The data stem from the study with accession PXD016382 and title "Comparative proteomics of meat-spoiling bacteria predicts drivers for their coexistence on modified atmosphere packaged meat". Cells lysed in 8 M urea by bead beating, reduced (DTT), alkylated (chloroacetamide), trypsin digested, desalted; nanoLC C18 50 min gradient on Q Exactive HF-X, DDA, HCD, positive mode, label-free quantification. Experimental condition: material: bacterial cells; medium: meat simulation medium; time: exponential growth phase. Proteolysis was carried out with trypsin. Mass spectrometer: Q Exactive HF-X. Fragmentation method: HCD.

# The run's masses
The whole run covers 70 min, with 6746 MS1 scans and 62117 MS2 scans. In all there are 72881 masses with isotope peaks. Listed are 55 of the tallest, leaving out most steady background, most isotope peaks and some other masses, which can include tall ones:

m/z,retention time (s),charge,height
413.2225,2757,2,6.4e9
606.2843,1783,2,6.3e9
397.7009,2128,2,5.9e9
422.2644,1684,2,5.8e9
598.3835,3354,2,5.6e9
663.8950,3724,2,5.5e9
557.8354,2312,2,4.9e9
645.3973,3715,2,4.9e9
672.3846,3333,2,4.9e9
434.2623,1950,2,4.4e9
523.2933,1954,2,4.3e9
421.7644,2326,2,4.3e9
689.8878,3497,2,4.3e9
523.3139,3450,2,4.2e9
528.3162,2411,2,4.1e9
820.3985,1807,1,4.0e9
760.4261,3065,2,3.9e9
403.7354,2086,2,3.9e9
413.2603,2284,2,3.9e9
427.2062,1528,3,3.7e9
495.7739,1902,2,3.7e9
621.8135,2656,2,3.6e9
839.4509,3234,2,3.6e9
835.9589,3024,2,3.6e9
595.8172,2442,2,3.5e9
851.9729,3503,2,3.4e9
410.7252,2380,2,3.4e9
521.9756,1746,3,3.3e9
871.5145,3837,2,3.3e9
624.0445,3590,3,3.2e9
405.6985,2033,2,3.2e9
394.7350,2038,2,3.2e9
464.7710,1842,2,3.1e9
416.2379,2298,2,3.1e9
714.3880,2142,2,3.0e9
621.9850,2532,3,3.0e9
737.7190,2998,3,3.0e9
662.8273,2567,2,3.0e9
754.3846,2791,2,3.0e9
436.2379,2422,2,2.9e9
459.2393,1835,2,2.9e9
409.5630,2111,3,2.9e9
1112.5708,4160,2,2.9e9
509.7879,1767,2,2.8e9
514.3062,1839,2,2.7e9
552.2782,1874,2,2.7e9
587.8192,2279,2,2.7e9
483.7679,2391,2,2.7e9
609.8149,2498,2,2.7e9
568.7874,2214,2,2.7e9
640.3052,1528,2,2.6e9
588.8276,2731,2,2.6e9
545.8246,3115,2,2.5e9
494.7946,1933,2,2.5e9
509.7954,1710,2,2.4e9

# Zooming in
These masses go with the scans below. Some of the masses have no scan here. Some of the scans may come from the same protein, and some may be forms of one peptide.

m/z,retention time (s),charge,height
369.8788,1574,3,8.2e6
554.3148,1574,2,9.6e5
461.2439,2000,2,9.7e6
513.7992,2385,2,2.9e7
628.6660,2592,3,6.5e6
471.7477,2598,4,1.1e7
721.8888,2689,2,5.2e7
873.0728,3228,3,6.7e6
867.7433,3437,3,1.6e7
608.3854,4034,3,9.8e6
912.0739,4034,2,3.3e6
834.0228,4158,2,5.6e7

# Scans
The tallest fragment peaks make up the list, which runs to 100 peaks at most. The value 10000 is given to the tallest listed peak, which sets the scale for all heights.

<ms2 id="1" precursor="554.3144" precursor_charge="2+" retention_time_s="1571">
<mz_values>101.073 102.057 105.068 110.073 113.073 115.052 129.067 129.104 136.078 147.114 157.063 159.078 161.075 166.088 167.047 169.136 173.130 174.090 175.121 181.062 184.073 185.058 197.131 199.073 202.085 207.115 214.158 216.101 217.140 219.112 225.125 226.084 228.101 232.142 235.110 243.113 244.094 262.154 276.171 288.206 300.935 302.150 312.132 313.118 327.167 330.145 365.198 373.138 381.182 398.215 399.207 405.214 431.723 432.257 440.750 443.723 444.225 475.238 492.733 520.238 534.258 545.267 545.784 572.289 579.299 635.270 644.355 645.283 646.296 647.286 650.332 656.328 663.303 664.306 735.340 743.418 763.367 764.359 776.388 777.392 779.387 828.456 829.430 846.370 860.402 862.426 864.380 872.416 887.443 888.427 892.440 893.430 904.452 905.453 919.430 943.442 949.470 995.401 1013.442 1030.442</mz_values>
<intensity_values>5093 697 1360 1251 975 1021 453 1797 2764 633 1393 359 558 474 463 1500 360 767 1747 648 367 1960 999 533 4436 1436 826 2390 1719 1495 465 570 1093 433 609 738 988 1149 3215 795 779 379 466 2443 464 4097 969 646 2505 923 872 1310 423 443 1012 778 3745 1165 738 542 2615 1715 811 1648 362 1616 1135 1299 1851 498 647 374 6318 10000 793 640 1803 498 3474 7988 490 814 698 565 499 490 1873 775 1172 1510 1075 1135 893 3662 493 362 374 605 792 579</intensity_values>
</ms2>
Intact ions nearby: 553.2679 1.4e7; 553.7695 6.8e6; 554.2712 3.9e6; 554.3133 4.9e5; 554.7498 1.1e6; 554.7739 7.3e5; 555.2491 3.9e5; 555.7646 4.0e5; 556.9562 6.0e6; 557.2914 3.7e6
Putative peptide: INHVVFNHK [0.90]
Protein: Carbonic anhydrase (CKN69_10070, A0A5F0MC19)
Ions assigned: immonium H (110.073), y1-H2O (129.104), y1 (147.114), b3 (365.198), y3-NH3 (381.182), y3 (398.215), y7++ (440.750), precursor-NH3++ (545.784), y5 (644.355), y6 (743.418)
Apparently also in the isolation window: SNQIEEETR [z=2] - y1 (175.121), b2 (202.085), y2 (276.171), b3 (330.145), y3 (405.214), y4 (534.258), y5 (663.303), y6 (776.388)

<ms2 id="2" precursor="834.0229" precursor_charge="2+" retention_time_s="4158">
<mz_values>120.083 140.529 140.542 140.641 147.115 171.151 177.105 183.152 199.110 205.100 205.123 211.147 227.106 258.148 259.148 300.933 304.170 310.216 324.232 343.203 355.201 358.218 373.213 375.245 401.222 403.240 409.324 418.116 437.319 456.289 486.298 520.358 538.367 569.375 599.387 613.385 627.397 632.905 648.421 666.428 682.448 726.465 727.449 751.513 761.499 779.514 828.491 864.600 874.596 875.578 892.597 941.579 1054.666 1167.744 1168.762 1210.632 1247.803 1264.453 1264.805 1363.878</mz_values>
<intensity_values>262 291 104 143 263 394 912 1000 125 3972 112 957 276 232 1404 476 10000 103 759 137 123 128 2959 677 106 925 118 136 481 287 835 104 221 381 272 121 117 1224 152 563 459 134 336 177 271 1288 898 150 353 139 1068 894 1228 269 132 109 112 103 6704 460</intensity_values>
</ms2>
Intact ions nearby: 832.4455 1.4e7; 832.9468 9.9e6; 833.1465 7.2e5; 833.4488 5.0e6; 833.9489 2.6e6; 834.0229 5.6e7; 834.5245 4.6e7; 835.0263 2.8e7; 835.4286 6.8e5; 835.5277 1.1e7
Putative peptide: GFVVPILLTQLLPEK [0.99]
Protein: Carbonic anhydrase (CKN69_10070, A0A5F0MC19)
Ions assigned: immonium F (120.083), y1 (147.115), a2 (177.105), PI-CO internal (183.152), PE-CO internal (199.110), b2 (205.100), PI internal (211.147), PE internal (227.106), y2-H2O (258.148), b3 (304.170), VPI internal (310.216), PIL internal (324.232), LTQ internal (343.203), y3-H2O (355.201), y3 (373.213), a4 (375.245), b4 (403.240), PILL internal (437.319), LLTQ internal (456.289), y4 (486.298), PILLT internal (538.367), y5 (599.387), b6 (613.385), y11++ (632.905), PILLTQ internal (666.428), b7 (726.465), y6 (727.449), y7 (828.491), y8 (941.579), y9 (1054.666), y10 (1167.744), y11 (1264.805), y12 (1363.878)

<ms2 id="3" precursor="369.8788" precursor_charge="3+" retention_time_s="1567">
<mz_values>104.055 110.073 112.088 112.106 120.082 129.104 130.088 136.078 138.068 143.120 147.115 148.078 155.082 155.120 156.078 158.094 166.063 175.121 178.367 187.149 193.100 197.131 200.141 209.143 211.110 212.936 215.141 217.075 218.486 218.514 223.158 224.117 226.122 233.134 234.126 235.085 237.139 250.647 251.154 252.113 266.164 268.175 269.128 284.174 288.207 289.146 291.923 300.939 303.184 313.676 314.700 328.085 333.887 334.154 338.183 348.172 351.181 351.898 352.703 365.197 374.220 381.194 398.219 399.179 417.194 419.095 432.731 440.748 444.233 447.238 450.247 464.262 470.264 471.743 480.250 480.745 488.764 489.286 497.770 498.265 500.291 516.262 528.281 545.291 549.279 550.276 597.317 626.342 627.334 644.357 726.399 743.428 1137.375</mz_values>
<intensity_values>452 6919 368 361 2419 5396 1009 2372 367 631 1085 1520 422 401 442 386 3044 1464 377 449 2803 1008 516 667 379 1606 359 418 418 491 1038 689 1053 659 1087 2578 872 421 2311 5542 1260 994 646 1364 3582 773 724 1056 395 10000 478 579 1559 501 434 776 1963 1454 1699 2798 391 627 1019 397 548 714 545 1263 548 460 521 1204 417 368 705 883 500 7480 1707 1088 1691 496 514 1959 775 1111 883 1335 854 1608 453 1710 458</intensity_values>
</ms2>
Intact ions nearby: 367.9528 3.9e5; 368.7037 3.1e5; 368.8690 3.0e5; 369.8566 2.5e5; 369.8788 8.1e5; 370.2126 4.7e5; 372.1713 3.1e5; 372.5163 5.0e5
Same neutral mass as scan 1, in a different charge state and at about the same time. Shared peaks include scan 1's b3, y1, y3, y5, y6 and y7++.
Putative peptide: INHVVFNHK [0.99]
Protein: Carbonic anhydrase (CKN69_10070, A0A5F0MC19)
Ions assigned: immonium H (110.073), immonium F (120.082), y1-H2O (129.104), y1-NH3 (130.088), y1 (147.115), a2 (200.141), b2-NH3 (211.110), y2-H2O (266.164), y2 (284.174), b3-NH3 (348.172), NHV internal (351.181), b3 (365.197), y3-NH3 (381.194), y3 (398.219), FNH internal (399.179), y7++ (440.748), b4-NH3 (447.238), b4 (464.262), y8++ (497.770), y4 (545.291), y5-NH3 (627.334), y5 (644.357), y6-NH3 (726.399), y6 (743.428)

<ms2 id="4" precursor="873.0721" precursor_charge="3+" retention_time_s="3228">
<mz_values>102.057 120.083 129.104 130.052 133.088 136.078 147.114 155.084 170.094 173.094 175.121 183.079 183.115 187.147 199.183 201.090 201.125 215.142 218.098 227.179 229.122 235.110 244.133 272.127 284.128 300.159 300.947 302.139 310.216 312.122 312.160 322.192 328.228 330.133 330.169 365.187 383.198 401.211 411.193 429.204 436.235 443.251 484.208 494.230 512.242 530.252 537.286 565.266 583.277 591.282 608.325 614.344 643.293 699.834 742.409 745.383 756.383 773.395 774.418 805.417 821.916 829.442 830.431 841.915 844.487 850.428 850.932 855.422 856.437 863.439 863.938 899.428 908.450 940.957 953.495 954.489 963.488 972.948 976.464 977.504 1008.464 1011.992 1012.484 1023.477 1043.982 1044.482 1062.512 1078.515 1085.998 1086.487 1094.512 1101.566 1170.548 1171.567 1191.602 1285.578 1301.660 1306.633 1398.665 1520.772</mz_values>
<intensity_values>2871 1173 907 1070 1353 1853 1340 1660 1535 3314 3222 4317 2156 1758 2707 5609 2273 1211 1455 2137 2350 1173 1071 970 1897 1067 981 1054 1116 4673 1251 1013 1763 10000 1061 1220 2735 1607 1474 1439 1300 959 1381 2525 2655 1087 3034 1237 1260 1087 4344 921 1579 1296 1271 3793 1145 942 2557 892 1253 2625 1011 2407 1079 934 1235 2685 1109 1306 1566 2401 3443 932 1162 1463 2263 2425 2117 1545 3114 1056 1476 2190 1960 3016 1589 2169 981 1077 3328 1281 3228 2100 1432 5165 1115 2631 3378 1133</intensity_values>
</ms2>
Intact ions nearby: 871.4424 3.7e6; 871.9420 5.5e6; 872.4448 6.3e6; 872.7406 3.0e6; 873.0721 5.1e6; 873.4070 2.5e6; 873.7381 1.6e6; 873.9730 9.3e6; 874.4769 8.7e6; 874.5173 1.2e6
Putative peptide: EAEVTAAM(ox)DGNLLDFDYHATNFR picked at isotope +1 [0.99]
Protein: Carbonic anhydrase (CKN69_10070, A0A5F0MC19)
Ions assigned: a1 (102.057), immonium F (120.083), immonium Y (136.078), a2 (173.094), y1 (175.121), b2-H2O (183.079), VT-H2O internal (183.115), LL-CO internal (199.183), b2 (201.090), VT internal (201.125), LL internal (227.179), EV internal (229.122), TAA internal (244.133), AEV internal (300.159), a3 (302.139), b3-H2O (312.122), EVT-H2O internal (312.160), y2 (322.192), b3 (330.133), EVT internal (330.169), a4 (401.211), b4-H2O (411.193), b4 (429.204), y3 (436.235), y8++ (512.242), b5 (530.252), y4 (537.286), b6-H2O (583.277), y5 (608.325), y10++ (643.293), y11++ (699.834), y6 (745.383), y12++ (756.383), y14++ (841.915), y15++ (899.428), y7 (908.450), y16++ (972.948), y17-CH4SO++ (976.464), y17++ (1008.464), y8 (1023.477), y18++ (1043.982), y18++ iso1 (1044.482), y19-CH4SO++ (1062.512), y19-NH3++ (1085.998), y19++ (1094.512), y9 (1170.548), y10 (1285.578), y11 (1398.665)

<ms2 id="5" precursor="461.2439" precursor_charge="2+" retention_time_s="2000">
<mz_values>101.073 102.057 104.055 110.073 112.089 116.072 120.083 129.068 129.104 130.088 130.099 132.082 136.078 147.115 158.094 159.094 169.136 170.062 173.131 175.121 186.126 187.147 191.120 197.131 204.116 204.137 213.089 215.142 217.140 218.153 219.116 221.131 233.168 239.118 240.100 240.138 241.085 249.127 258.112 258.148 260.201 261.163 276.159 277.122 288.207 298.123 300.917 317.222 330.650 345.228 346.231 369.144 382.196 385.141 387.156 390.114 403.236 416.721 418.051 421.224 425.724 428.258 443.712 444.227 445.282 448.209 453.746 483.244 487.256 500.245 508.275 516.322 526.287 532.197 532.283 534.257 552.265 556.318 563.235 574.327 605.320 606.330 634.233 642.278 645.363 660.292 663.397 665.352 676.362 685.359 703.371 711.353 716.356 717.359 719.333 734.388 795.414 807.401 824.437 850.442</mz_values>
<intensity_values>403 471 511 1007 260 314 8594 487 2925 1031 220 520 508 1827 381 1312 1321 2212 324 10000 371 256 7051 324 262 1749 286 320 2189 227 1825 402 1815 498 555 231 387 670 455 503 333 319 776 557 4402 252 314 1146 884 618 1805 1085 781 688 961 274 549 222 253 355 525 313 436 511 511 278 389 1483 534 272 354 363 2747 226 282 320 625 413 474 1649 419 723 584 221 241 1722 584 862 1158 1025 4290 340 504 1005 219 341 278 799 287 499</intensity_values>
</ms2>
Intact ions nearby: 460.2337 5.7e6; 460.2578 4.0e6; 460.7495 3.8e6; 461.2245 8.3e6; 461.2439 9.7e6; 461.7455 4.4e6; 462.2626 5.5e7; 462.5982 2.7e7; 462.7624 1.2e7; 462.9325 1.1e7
Putative peptide: AFEEQIGK [0.99]
Protein: Carbonic anhydrase (CKN69_10070, A0A5F0MC19)
Ions assigned: immonium Q (101.073), immonium E (102.057), immonium F (120.083), y1-H2O (129.104), y1-NH3 (130.088), y1 (147.115), y2-H2O (186.126), a2 (191.120), y2 (204.137), b2 (219.116), y3 (317.222), EEQ-H2O internal (369.144), EEQ internal (387.156), y7-H2O++ (416.721), y7++ (425.724), y4-NH3 (428.258), y4 (445.282), EEQI internal (500.245), y5-H2O (556.318), y5 (574.327), y6-H2O (685.359), y6 (703.371), y7 (850.442)

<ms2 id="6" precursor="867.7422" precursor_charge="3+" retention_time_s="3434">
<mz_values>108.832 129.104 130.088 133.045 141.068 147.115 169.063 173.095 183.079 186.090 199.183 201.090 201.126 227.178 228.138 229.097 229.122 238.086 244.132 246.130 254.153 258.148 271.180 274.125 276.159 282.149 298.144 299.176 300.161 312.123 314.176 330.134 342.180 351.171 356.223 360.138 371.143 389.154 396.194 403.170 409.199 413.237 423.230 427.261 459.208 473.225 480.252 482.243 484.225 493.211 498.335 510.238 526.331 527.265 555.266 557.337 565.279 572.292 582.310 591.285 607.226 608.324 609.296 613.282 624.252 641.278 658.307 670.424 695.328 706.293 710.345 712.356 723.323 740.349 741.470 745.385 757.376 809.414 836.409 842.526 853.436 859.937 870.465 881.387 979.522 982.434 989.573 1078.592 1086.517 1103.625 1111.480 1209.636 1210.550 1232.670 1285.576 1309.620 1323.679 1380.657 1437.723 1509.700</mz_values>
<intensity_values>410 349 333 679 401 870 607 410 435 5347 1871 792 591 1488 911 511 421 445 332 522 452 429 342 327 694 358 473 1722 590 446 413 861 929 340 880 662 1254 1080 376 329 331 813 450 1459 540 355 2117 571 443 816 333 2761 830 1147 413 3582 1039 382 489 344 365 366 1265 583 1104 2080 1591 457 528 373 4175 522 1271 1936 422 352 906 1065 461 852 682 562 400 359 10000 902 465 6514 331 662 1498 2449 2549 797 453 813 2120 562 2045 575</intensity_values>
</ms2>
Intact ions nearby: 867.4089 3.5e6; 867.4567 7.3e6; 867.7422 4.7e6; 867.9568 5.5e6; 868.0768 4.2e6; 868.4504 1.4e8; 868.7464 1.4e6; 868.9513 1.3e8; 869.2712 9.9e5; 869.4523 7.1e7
Putative peptide: EAEVTAAMDGNLLDFDYHATNFR picked at isotope +1 [0.50] / none of these [0.50]
Protein: Carbonic anhydrase (CKN69_10070, A0A5F0MC19), if the peptide is right
Ions assigned: a2 (173.095), b2-H2O (183.079), b2 (201.090), b3-H2O (312.123), b3 (330.134), y5 (608.324), y6 (745.385), y19++ (1086.517), y10 (1285.576), y11-H2O (1380.657)

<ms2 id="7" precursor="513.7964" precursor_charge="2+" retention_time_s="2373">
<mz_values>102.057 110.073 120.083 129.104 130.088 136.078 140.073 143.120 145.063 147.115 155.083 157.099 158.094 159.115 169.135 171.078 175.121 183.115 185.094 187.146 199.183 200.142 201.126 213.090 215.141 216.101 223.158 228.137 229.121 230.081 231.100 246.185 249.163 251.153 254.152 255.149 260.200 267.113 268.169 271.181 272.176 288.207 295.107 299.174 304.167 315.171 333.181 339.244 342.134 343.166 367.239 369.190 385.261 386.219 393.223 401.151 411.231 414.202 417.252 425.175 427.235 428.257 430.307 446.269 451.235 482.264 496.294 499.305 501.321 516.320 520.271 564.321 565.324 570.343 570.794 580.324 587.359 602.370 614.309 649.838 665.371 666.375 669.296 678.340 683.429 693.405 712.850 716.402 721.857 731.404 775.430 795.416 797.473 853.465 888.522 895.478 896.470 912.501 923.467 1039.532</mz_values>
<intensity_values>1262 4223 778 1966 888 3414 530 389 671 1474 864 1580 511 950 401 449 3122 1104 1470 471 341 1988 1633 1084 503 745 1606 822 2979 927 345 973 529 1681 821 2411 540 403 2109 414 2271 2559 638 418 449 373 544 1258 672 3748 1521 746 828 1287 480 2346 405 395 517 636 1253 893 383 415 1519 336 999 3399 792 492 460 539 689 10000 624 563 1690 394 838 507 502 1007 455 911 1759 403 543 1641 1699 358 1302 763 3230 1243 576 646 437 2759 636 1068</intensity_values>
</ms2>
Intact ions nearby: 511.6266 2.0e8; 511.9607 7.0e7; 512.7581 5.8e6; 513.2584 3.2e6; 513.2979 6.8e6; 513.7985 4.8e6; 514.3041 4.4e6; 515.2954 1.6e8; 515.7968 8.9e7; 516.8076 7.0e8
Putative peptide: IDNIALNPR picked at isotope +1 [0.99]
Protein: Carbonic anhydrase (CKN69_10070, A0A5F0MC19)
Ions assigned: y1-NH3 (158.094), y1 (175.121), a2 (201.126), b2 (229.121), y2-NH3 (255.149), y2 (272.176), NIA internal (299.174), a3 (315.171), b3 (343.166), y3-NH3 (369.190), y3 (386.219), DNIA internal (414.202), y4 (499.305), y5 (570.343), y6 (683.429), y7 (797.473), y8-NH3 (895.478), y8 (912.501)

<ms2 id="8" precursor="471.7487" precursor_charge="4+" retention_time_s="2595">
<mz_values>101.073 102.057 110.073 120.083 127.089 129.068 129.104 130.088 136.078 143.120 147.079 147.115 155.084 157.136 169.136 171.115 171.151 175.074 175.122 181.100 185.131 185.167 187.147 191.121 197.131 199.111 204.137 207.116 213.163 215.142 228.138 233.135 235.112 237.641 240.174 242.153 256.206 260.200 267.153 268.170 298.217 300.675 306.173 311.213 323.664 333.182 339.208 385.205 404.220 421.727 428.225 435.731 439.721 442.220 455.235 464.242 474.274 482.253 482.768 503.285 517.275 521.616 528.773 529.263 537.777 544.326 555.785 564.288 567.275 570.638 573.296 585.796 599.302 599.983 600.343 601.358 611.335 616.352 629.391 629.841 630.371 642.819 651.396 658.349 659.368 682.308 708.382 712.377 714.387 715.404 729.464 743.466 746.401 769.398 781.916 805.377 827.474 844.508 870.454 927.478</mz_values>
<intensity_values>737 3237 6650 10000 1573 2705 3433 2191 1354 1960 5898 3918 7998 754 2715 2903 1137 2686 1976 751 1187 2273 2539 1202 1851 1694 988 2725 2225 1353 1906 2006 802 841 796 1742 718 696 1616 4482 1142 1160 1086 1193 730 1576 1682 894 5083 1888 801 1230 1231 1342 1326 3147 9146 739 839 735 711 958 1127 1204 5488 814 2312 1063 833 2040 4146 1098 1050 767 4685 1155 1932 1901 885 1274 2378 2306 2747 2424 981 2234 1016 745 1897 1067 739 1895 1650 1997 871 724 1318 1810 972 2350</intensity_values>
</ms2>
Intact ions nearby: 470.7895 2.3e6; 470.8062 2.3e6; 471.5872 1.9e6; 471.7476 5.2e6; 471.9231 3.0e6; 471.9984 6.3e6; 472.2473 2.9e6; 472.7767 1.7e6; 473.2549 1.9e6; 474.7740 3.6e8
Putative peptide: SSFFNHTVHLNPVAGEK [0.99]
Protein: Carbonic anhydrase (CKN69_10070, A0A5F0MC19)
Ions assigned: immonium E (102.057), immonium H (110.073), immonium F (120.083), y1-H2O (129.104), y1-NH3 (130.088), a2 (147.079), y1 (147.115), b2 (175.074), VAG internal (228.138), PVA internal (268.170), y6++ (300.675), y3 (333.182), y4 (404.220), y9++ (482.768), y5 (503.285), y14+++ (521.616), y15+++ (570.638), b10++ (585.796), y6 (600.343), b11++ (642.819), y13++ (708.382), y7 (714.387), y14++ (781.916), y8 (827.474)

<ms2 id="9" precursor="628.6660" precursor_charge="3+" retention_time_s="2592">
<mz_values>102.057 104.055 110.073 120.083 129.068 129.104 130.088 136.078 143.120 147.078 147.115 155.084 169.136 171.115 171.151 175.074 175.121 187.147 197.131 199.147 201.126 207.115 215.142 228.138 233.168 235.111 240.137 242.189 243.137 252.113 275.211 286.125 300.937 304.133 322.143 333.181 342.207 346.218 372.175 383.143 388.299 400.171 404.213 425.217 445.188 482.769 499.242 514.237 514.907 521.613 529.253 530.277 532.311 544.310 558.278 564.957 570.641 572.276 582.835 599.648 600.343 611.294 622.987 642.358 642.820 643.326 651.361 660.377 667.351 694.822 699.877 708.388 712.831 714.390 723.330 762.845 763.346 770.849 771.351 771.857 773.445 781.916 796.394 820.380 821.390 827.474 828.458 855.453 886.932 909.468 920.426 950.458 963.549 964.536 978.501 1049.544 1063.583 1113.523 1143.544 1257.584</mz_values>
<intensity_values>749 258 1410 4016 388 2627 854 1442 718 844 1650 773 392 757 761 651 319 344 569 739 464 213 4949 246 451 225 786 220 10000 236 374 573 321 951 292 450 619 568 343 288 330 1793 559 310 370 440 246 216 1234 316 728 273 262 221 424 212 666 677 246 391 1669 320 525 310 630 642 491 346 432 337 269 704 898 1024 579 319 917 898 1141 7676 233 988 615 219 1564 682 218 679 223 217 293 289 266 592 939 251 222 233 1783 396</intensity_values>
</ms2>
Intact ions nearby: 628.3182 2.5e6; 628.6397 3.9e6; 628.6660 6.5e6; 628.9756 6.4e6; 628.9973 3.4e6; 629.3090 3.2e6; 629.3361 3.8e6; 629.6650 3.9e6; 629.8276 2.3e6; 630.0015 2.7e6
The same neutral mass as scan 8, in a different charge state and at about the same time. Shared peaks include scan 8's y6, y7, y8, y9++, y13++, y14++, y14+++ and y15+++.
Putative peptide: SSFFNHTVHLNPVAGEK [0.90]
Protein: Carbonic anhydrase (CKN69_10070, A0A5F0MC19)
Ions assigned: immonium E (102.057), immonium H (110.073), immonium F (120.083), y1-H2O (129.104), y1-NH3 (130.088), a2 (147.078), y1 (147.115), b2 (175.074), VAG internal (228.138), b3-H2O (304.133), b3 (322.143), y3 (333.181), y4 (404.213), y9++ (482.769), y14+++ (521.613), b9++ (529.253), y10++ (532.311), y15+++ (570.641), y11++ (582.835), y16+++ (599.648), y6 (600.343), precursor-NH3+++ (622.987), y12-H2O++ (642.358), b11++ (642.820), b11++ iso1 (643.326), y12++ (651.361), y13-NH3++ (699.877), y13++ (708.388), y7 (714.390), y14++ (781.916), b15-NH3++ (796.394), y8 (827.474), y15++ (855.453), b8 (920.426), y9 (964.536)

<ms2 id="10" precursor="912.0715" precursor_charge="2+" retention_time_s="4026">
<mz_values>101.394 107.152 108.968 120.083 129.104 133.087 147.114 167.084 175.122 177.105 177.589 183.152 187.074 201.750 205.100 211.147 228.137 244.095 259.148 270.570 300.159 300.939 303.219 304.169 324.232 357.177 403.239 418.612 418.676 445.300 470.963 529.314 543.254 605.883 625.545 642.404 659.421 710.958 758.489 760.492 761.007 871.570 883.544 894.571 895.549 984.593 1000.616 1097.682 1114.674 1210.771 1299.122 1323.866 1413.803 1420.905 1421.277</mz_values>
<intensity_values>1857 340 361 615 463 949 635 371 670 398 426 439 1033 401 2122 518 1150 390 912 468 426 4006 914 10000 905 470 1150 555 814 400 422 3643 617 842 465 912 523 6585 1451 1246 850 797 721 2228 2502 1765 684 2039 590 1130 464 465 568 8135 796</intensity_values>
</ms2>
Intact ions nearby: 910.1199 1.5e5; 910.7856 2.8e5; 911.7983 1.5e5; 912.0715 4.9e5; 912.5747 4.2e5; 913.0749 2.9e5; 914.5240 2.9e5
Compared with scan 2, this peptide measures about 156.10 Da heavier. Recurring here: that scan's b2, b3 and b4. Shifted by that mass: that scan's y1 to 303.219 (y2 here), y3 to 529.314 (y4 here), y4 to 642.404 (y5 here), y6 to 883.544 (y7 here), y7 to 984.593 (y8 here).
Putative peptide: GFVVPILLTQLLPEKR [0.99]
Protein: Carbonic anhydrase (CKN69_10070, A0A5F0MC19)
Ions assigned: immonium F (120.083), y1 (175.122), a2 (177.105), PI-CO internal (183.152), b2 (205.100), PI internal (211.147), y2 (303.219), b3 (304.169), PIL internal (324.232), b4 (403.239), y4 (529.314), y10++ (605.883), y5 (642.404), y12++ (710.958), y13++ (760.492), y7 (883.544), y8 (984.593), y9 (1097.682), y10 (1210.771), y11 (1323.866), y12 (1420.905)

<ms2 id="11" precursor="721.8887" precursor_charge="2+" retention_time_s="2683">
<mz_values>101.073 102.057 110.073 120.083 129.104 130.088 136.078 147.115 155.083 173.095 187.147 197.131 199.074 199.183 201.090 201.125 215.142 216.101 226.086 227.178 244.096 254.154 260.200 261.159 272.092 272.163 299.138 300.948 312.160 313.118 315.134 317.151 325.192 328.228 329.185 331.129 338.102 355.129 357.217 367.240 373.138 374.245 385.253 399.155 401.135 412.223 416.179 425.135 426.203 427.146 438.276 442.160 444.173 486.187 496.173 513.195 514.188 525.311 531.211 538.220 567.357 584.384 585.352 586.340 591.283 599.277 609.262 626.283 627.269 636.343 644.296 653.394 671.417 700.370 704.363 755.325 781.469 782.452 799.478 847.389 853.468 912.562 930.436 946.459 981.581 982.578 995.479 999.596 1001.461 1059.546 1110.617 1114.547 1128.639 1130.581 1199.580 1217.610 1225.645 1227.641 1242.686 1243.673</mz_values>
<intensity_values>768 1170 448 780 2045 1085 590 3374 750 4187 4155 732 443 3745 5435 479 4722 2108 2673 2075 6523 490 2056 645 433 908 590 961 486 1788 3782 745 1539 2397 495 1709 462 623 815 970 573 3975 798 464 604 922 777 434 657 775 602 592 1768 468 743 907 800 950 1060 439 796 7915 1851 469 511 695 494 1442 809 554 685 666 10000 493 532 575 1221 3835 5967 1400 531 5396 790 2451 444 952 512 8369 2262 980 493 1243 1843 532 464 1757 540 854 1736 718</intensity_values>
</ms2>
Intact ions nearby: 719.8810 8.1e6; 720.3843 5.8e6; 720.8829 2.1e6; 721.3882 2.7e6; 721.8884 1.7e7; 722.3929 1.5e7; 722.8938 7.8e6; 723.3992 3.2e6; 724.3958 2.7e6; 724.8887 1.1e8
Putative peptide: AENESLQSPINLK [0.99]
Protein: Carbonic anhydrase (CKN69_10070, A0A5F0MC19)
Ions assigned: immonium Q (101.073), immonium E (102.057), y1-H2O (129.104), y1-NH3 (130.088), y1 (147.115), a2 (173.095), b2 (201.090), SL internal (201.125), QS internal (216.101), EN-H2O internal (226.086), EN internal (244.096), y2 (260.200), NES-H2O internal (313.118), b3 (315.134), PIN internal (325.192), SLQ internal (329.185), NES internal (331.129), ENE-H2O internal (355.129), y3-NH3 (357.217), ENE internal (373.138), y3 (374.245), SPIN internal (412.223), PINL internal (438.276), b5-NH3 (514.188), b5 (531.211), y5-NH3 (567.357), y5 (584.384), b6-H2O (626.283), b6-NH3 (627.269), b6 (644.296), y6 (671.417), b7-NH3 (755.325), y7-H2O (781.469), y7-NH3 (782.452), y7 (799.478), y8 (912.562), y9-H2O (981.581), y9-NH3 (982.578), y9 (999.596), y10 (1128.639), y11 (1242.686)
Apparently also in the isolation window: LLSAIVEQQADEK [z=2] - b2 (227.178), y7 (847.389), y8 (946.459), y9 (1059.546), y10 (1130.581), y11 (1217.610)

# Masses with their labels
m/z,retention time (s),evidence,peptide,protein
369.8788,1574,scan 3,INHVVFNHK,Carbonic anhydrase (A0A5F0MC19)
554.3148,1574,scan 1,INHVVFNHK,Carbonic anhydrase (A0A5F0MC19)
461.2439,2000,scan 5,AFEEQIGK,Carbonic anhydrase (A0A5F0MC19)
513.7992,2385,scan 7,IDNIALNPR picked at isotope +1,Carbonic anhydrase (A0A5F0MC19)
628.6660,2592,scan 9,SSFFNHTVHLNPVAGEK,Carbonic anhydrase (A0A5F0MC19)
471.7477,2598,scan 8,SSFFNHTVHLNPVAGEK,Carbonic anhydrase (A0A5F0MC19)
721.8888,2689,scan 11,AENESLQSPINLK,Carbonic anhydrase (A0A5F0MC19)
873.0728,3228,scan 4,EAEVTAAM(ox)DGNLLDFDYHATNFR picked at isotope +1,Carbonic anhydrase (A0A5F0MC19)
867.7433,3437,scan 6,EAEVTAAMDGNLLDFDYHATNFR picked at isotope +1 (uncertain),"Carbonic anhydrase (A0A5F0MC19), if the peptide is right"
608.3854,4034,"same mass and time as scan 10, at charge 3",GFVVPILLTQLLPEKR,Carbonic anhydrase (A0A5F0MC19)
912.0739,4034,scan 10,GFVVPILLTQLLPEKR,Carbonic anhydrase (A0A5F0MC19)
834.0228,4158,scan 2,GFVVPILLTQLLPEK,Carbonic anhydrase (A0A5F0MC19)

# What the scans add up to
- Scans 1, 2, 3, 4, 5, 7, 8, 9, 10 and 11: 8 peptides of Carbonic anhydrase (CKN69_10070, A0A5F0MC19). These scans cover residues 27-88, 146-154, 159-174 and 210-217 of its 235 residues. Scan 6 may belong here too.